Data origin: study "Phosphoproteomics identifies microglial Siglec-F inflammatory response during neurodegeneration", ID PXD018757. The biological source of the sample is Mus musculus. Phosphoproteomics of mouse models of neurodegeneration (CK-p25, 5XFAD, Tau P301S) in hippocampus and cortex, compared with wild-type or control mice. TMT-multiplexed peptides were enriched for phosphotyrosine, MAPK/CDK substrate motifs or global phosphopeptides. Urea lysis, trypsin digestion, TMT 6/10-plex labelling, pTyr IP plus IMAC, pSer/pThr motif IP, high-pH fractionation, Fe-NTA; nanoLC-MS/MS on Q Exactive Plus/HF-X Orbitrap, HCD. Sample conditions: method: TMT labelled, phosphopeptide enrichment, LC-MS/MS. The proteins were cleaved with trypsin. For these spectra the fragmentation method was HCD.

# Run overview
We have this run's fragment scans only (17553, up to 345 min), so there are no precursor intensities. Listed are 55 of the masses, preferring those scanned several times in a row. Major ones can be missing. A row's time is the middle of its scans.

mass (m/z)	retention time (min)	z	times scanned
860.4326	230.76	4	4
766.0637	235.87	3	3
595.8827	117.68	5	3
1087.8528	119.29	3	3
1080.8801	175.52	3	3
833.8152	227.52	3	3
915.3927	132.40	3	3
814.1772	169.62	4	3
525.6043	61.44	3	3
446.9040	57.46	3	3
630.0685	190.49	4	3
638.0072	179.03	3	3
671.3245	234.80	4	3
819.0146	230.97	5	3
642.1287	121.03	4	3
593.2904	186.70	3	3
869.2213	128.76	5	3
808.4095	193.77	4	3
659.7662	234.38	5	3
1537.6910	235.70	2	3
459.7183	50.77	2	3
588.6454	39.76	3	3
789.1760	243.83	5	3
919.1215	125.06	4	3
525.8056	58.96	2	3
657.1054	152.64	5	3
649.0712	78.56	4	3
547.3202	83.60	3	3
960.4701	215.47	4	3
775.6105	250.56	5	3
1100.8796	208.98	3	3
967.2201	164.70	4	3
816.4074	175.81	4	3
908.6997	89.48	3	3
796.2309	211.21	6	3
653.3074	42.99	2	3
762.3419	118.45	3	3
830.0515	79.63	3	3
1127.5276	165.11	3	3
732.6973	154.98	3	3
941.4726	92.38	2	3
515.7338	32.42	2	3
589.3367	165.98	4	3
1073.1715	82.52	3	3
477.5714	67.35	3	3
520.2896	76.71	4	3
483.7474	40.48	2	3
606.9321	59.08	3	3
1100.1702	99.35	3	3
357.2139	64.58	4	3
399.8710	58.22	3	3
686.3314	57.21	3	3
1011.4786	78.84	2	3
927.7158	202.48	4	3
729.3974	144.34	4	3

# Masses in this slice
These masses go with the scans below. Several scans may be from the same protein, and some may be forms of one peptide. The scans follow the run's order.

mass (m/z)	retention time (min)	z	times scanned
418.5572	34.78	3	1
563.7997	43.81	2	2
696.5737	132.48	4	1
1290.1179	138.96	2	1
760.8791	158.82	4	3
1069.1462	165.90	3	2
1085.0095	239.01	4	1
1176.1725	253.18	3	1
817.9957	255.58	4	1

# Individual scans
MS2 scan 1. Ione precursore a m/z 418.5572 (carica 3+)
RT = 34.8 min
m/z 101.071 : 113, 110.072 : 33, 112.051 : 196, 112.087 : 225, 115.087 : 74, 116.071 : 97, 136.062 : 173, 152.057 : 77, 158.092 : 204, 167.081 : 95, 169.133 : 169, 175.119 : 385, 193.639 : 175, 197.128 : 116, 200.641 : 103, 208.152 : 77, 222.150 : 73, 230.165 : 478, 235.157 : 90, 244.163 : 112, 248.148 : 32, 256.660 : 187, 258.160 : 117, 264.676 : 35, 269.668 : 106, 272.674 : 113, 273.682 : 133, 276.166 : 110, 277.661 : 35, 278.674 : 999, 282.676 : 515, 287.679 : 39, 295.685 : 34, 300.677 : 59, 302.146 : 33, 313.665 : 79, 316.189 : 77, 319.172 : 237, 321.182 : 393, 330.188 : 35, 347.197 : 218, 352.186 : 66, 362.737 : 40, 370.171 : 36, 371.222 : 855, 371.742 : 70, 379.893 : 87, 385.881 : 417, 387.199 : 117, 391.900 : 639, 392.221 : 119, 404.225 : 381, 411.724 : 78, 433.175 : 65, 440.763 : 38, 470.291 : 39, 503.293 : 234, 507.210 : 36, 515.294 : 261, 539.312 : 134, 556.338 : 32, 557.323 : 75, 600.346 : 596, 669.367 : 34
Fragment matches: Q immonium (101.071); R-NH3 immonium (112.087); y_1-NH3 (158.092); y_1 (175.119); b_1++ (193.639); b_2-H2O++ (235.157); b_2++ (244.163); y_2 (276.166); b_3-H3PO4++ (278.674); y_5++ (300.677); y_3-NH3 (387.199); y_3 (404.225); b_6-H3PO4++ (440.763); b_2-NH3 (470.291); y_4 (503.293); b_3-H3PO4 (556.338); y_5 (600.346); y_6-H3PO4 (669.367)
Ranking:
- (tmt)-RTS(ph)PVQTR | 0.95
From: FAS-associated factor 1 (Faf1, P54731)

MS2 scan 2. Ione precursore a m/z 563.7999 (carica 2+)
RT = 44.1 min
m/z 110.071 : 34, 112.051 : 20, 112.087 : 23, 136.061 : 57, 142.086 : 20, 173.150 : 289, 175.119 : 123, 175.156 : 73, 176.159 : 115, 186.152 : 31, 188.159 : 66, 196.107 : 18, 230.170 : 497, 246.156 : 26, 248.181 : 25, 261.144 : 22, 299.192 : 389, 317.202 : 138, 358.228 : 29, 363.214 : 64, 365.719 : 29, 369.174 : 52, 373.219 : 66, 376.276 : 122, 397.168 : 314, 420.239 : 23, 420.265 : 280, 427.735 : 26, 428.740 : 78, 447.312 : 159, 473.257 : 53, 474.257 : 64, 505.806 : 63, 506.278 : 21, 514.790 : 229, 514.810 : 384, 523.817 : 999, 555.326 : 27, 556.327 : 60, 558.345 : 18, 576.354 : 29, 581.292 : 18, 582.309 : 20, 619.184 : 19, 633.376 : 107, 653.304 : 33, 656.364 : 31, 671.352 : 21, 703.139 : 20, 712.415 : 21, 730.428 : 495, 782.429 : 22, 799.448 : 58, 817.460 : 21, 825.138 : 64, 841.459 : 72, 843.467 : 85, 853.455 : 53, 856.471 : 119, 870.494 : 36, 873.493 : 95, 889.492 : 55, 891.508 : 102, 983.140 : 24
Fragment matches: none
Ranking: unknown

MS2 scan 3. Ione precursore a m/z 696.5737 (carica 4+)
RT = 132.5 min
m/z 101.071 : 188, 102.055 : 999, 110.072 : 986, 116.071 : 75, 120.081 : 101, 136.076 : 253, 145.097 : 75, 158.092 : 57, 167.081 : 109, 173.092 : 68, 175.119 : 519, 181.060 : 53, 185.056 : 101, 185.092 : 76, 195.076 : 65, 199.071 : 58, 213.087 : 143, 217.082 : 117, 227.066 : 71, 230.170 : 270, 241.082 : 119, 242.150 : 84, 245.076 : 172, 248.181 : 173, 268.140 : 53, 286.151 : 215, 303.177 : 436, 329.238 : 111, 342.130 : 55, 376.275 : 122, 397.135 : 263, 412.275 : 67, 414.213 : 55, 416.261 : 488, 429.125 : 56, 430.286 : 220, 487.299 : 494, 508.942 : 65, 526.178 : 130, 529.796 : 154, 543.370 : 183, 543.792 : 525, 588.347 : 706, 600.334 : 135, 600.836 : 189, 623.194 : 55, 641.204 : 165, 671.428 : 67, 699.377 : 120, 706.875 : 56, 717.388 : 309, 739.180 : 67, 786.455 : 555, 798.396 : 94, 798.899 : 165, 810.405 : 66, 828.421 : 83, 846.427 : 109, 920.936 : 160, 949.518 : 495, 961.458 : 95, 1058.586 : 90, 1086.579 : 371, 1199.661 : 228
Fragment matches: Q immonium (101.071); E immonium (102.055); H immonium (110.072); Y immonium (136.076); int TA-CO (145.097); y_1-NH3 (158.092); int TA (173.092); y_1 (175.119); int PD-CO (185.092); int PD (213.087); int DE-CO (217.082); int DE-H2O (227.066); cleaved tag (230.170); int LQ (242.150); int DE (245.076); y_2-NH3 (286.151); y_2 (303.177); b_1 (329.238); b_2-H2O (412.275); int YHL (414.213); y_3 (416.261); b_2 (430.286); y_4 (487.299); b_3 (543.370); b_7++ (543.792); y_5 (588.347); b_8++ (600.334); b_8++ isotope (600.836); b_4 (671.428); y_6-H2O (699.377); y_6 (717.388); int PDS(ph)DED (739.180); b_5 (786.455); b_12-H3PO4++ (798.396); b_12-H3PO4++ isotope (798.899); y_7-H2O (828.421); y_7 (846.427); b_6 (949.518); y_8 (961.458); a_7 (1058.586); b_7 (1086.579); b_8 (1199.661)
Ranking:
- (tmt)-VTLQDYHLPDS(ph)DEDEETAIQR | 0.99
From: Abscission/NoCut checkpoint regulator (Zfyve19, Q9DAZ9)

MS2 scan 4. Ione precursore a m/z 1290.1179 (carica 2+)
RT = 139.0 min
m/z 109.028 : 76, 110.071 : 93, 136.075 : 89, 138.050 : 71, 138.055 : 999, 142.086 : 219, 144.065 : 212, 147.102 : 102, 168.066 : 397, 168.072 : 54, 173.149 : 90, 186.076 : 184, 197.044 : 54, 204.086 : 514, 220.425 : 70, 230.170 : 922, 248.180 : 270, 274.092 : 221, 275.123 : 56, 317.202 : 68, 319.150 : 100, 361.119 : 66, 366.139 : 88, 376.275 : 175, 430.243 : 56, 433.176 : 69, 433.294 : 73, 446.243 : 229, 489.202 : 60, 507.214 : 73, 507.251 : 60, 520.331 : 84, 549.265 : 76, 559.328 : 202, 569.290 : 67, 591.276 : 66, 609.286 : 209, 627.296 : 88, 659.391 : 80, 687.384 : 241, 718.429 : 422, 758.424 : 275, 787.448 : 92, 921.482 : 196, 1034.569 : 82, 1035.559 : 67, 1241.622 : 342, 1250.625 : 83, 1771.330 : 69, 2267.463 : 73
Fragment matches: Y immonium (136.075); cleaved tag (230.170); b_1 (317.202); y_1 (376.275); y_2 (433.294); b_2 (446.243); y_3 (520.331); b_3 (559.328); a_4 (659.391); b_4 (687.384); y_5 (718.429); b_5 (758.424); y_6-H3PO4 (787.448); b_6 (921.482); b_7 (1034.569)
Ranking:
- (tmt)-SELQAYIEQC(cam)QDS(ph)PTSGK(tmt) | 0.99
From: Mucolipin-1 (Mcoln1, Q99J21)

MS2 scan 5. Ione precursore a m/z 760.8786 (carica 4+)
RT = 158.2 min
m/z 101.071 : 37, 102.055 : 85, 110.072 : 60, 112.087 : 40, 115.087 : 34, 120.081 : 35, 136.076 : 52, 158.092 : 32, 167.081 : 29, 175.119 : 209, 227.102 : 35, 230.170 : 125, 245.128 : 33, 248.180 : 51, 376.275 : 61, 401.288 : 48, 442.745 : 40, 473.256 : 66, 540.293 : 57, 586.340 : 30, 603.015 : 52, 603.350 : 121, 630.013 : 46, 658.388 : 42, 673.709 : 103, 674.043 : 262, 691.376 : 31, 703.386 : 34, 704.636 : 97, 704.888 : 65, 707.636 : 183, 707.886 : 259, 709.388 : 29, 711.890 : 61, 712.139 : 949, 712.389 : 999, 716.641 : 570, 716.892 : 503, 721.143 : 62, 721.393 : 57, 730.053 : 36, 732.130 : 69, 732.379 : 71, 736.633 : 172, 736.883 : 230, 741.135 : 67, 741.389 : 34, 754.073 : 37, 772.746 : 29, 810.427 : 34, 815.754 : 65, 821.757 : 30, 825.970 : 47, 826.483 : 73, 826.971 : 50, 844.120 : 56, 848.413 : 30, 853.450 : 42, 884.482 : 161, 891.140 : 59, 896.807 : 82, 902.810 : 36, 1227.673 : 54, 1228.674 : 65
Fragment matches: Q immonium (101.071); E immonium (102.055); R-NH3 immonium (112.087); F immonium (120.081); y_1-NH3 (158.092); y_1 (175.119); cleaved tag (230.170); y_3 (401.288); y_7++ (442.745); b_3-H3PO4 (473.256); b_4-H3PO4 (586.340); y_15+++ (603.015); y_5 (658.388); y_17+++ (673.709); y_14++ (825.970); y_7 (884.482); y_10 (1227.673); y_10 isotope (1228.674)
Ranking:
- (tmt)-SS(ph)SLGNS(ph)PDRGPLRPFVPEQELLR | 0.45
- (tmt)-SSS(ph)LGNS(ph)PDRGPLRPFVPEQELLR | 0.30
- (tmt)-S(ph)SSLGNS(ph)PDRGPLRPFVPEQELLR | 0.15
Same sequence; the site is what is uncertain.
From: Alpha-tubulin N-acetyltransferase 1 (Atat1, Q8K341)

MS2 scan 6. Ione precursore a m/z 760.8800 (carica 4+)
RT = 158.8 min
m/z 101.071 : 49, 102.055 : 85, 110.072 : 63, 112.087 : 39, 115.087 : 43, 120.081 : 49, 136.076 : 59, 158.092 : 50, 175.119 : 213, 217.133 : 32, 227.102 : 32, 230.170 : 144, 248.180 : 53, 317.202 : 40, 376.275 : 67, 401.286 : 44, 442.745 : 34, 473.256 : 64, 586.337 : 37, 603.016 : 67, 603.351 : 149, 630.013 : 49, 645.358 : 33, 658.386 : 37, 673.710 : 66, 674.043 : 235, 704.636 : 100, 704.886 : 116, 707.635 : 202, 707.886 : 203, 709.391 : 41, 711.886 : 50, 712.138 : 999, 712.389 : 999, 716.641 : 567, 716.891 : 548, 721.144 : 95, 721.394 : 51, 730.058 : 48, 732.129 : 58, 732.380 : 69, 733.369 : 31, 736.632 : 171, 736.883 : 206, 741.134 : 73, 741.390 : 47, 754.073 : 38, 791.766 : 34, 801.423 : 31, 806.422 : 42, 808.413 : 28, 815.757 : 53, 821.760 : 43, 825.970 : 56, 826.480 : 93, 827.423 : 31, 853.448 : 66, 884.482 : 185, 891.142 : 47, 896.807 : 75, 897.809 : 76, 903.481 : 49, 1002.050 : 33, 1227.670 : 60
Fragment matches: Q immonium (101.071); E immonium (102.055); R-NH3 immonium (112.087); F immonium (120.081); y_1-NH3 (158.092); y_1 (175.119); cleaved tag (230.170); b_1 (317.202); y_3 (401.286); y_7++ (442.745); b_3-H3PO4 (473.256); b_4-H3PO4 (586.337); y_15+++ (603.016); y_5 (658.386); y_17+++ (673.710); y_14++ (825.970); y_7 (884.482); y_10 (1227.670)
Ranking:
- (tmt)-SS(ph)SLGNS(ph)PDRGPLRPFVPEQELLR | 0.55
- (tmt)-SSS(ph)LGNS(ph)PDRGPLRPFVPEQELLR | 0.35
Same sequence; the site is what is uncertain.
From: Alpha-tubulin N-acetyltransferase 1 (Atat1, Q8K341)

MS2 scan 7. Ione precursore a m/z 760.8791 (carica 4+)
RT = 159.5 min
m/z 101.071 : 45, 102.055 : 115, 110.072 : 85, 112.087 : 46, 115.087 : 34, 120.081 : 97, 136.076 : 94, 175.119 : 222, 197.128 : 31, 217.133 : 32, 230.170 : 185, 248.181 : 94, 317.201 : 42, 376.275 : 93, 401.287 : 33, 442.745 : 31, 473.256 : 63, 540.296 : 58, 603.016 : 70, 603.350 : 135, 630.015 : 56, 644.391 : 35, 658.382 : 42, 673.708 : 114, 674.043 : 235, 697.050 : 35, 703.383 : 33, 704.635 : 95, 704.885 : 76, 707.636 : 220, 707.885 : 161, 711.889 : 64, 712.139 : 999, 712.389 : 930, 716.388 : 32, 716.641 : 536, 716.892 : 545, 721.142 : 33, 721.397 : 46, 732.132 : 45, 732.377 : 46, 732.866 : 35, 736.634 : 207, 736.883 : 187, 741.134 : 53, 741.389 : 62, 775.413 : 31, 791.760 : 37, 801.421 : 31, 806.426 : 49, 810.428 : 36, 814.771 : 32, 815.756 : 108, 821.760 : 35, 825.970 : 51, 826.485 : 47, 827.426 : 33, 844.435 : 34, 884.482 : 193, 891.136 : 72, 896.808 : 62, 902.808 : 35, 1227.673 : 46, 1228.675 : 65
Fragment matches: Q immonium (101.071); E immonium (102.055); R-NH3 immonium (112.087); F immonium (120.081); y_1 (175.119); cleaved tag (230.170); b_1 (317.201); y_3 (401.287); y_7++ (442.745); b_3-H3PO4 (473.256); y_15+++ (603.016); y_15+++ isotope (603.350); y_5 (658.382); y_17+++ (673.708); y_17+++ isotope (674.043); y_14++ (825.970); y_7 (884.482); y_10 (1227.673); y_10 isotope (1228.675)
Ranking:
- (tmt)-SS(ph)SLGNS(ph)PDRGPLRPFVPEQELLR | 0.50
- (tmt)-SSS(ph)LGNS(ph)PDRGPLRPFVPEQELLR | 0.35
Same sequence; the site is what is uncertain.
From: Alpha-tubulin N-acetyltransferase 1 (Atat1, Q8K341)

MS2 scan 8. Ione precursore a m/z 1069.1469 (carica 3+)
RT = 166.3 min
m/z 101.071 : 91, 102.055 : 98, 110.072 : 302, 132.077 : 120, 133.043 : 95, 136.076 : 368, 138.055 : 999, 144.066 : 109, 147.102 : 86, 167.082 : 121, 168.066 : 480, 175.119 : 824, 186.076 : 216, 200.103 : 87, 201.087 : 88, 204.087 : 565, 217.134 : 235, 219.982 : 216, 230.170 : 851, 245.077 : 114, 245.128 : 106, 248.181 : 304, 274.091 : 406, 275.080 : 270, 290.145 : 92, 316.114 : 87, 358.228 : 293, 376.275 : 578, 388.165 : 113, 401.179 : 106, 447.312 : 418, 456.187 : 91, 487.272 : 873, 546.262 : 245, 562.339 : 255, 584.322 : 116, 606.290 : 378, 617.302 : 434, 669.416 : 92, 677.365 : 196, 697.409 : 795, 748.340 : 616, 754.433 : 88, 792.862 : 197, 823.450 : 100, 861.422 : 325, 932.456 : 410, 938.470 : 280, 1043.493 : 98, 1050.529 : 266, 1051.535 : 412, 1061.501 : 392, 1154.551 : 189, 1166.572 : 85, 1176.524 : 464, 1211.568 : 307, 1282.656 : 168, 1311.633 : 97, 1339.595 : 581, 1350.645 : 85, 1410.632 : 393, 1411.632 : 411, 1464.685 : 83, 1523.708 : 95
Fragment matches: Q immonium (101.071); E immonium (102.055); C(cam) immonium (133.043); Y immonium (136.076); y_1 (175.119); int AQ (200.103); int EA (201.087); cleaved tag (230.170); int DE (245.077); int NC(cam) (275.080); y_2 (290.145); int DEA (316.114); b_1 (358.228); int NC(cam)L (388.165); y_3-NH3 (401.179); b_2 (487.272); y_4 (546.262); b_3 (584.322); y_5 (617.302); a_4 (669.416); b_4 (697.409); y_6 (748.340); b_5 (754.433); b_6-H3PO4 (823.450); y_7 (861.422); y_8 (932.456); b_7-H3PO4 (938.470); y_9-H2O (1043.493); y_9 (1061.501); b_9-H3PO4 (1154.551); y_10 (1176.524); b_10-H3PO4 (1211.568); y_11 (1339.595); y_12 (1410.632); y_12 isotope (1411.632); y_13 (1523.708)
Ranking:
- (tmt)-QEPLGS(ph)DSEGVNC(cam)LAYDEAIMAQQDR | 0.75
- (tmt)-QEPLGSDS(ph)EGVNC(cam)LAYDEAIMAQQDR | 0.20
Same sequence; the site is what is uncertain.
From: Ubiquitin thioesterase OTUB1 (Otub1, Q7TQI3)

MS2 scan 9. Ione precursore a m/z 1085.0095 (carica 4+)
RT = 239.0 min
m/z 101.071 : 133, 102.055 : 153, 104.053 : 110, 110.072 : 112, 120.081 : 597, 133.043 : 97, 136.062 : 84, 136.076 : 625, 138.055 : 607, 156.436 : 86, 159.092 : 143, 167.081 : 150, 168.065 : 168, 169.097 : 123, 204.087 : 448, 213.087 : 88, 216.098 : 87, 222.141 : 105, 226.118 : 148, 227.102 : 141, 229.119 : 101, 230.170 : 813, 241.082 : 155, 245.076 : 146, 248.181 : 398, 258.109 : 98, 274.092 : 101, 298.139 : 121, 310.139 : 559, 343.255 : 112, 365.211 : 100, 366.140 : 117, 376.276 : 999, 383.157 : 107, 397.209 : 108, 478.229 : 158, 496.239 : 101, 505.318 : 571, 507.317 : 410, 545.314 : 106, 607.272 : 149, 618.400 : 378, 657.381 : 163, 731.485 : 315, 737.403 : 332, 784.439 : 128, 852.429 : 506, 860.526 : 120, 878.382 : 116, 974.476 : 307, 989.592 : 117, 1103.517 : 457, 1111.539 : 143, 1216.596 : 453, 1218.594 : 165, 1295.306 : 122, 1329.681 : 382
Fragment matches: Q immonium (101.071); E immonium (102.055); M immonium (104.053); F immonium (120.081); C(cam) immonium (133.043); Y immonium (136.076); cleaved tag (230.170); int PAE (298.139); int PPD (310.139); y_1 (376.276); int PAEV (397.209); int PPDPA (478.229); y_2 (507.317); int PPDPAE (607.272); b_4 (657.381); y_4 (737.403); y_5 (852.429); b_7 (974.476); b_8 (1103.517); y_7 (1111.539); b_9 (1216.596); b_10 (1329.681)
Ranking:
- (tmt)-QGLEAMDEILSS(ph)PEPPDPAEVGDLFYDC(cam)VDTEMK(tmt) as its M+1 isotope | 0.50
- (tmt)-QGLEAMDEILSSPEPPDPAEVGDLFY(ph)DC(cam)VDTEMK(tmt) as its M+1 isotope | 0.30
- (tmt)-QGLEAMDEILS(ph)SPEPPDPAEVGDLFYDC(cam)VDTEMK(tmt) as its M+1 isotope | 0.10
Same sequence; the site is what is uncertain.
From: Secernin-1 (Scrn1, Q9CZC8)

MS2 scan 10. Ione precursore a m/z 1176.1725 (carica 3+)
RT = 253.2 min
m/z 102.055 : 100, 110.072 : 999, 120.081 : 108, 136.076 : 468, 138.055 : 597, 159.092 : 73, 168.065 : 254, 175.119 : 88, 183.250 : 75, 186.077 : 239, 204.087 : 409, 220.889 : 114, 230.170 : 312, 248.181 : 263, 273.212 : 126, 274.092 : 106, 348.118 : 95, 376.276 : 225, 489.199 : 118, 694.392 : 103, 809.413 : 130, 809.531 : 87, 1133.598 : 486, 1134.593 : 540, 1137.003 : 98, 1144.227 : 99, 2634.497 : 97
Fragment matches: E immonium (102.055); H immonium (110.072); F immonium (120.081); Y immonium (136.076); W immonium (159.092); y_1 (175.119); b_4-H3PO4 (489.199); y_6 (694.392); y_7 (809.413); y_10 (1133.598); y_10 isotope (1134.593); y_20-NH3++ (1137.003)
Ranking:
- (ac)-VDYS(ph)VWDHIEVSDDEDETHPNIDTASLFR | 0.35
- (ac)-VDYSVWDHIEVS(ph)DDEDETHPNIDTASLFR | 0.10
- (ac)-VDYSVWDHIEVSDDEDET(ph)HPNIDTASLFR | 0.10
Same sequence; the site is what is uncertain.
From: Hsp90 co-chaperone Cdc37 (Cdc37, Q61081), if the peptide is right

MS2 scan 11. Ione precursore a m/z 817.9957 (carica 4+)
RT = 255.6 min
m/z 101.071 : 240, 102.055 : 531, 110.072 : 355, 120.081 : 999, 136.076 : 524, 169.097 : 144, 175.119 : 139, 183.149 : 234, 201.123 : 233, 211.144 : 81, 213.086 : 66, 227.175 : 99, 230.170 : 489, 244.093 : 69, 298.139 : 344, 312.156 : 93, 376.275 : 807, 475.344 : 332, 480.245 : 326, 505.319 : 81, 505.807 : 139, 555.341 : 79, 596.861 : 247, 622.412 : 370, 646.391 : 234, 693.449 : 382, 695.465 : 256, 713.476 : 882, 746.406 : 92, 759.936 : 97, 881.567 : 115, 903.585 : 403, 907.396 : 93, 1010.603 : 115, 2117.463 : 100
Fragment matches: E immonium (102.055); F immonium (120.081); int PA (169.097); int PI-CO (183.149); int VT (201.123); int PI (211.144); int IL (227.175); cleaved tag (230.170); int PAE (298.139); y_1 (376.275); y_2 (475.344); y_3 (622.412); y_4 (693.449); b_5-H2O (695.465); b_5 (713.476); b_7 (881.567); y_6 (903.585); b_8 (1010.603)
Ranking:
- (tmt)-VVVSVPAEVTVILLDIEGTTTPIAFVK(tmt) | 0.90
From: Enolase-phosphatase E1 (Enoph1, Q8BGB7)

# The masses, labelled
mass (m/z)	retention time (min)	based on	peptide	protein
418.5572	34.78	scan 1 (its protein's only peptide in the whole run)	(tmt)-RTS(ph)PVQTR	Faf1 (rests on one peptide)
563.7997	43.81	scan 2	not assigned	-
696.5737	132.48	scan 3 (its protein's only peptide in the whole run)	(tmt)-VTLQDYHLPDS(ph)DEDEETAIQR	Zfyve19 (rests on one peptide)
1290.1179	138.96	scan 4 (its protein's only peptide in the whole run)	(tmt)-SELQAYIEQC(cam)QDS(ph)PTSGK(tmt)	Mcoln1 (rests on one peptide)
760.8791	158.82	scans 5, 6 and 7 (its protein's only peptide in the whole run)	(tmt)-SS(ph)SLGNS(ph)PDRGPLRPFVPEQELLR (site uncertain)	Atat1 (rests on one peptide)
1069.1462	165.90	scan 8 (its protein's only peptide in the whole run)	(tmt)-QEPLGS(ph)DSEGVNC(cam)LAYDEAIMAQQDR (site uncertain)	Otub1 (rests on one peptide)
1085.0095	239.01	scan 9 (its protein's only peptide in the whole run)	(tmt)-QGLEAMDEILSS(ph)PEPPDPAEVGDLFYDC(cam)VDTEMK(tmt) as its M+1 isotope (site uncertain)	Scrn1 (rests on one peptide)
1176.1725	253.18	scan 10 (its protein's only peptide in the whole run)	(ac)-VDYS(ph)VWDHIEVSDDEDETHPNIDTASLFR (only a guess)	Cdc37, if the peptide is right (rests on one peptide)
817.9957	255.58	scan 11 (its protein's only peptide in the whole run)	(tmt)-VVVSVPAEVTVILLDIEGTTTPIAFVK(tmt)	Enoph1 (rests on one peptide)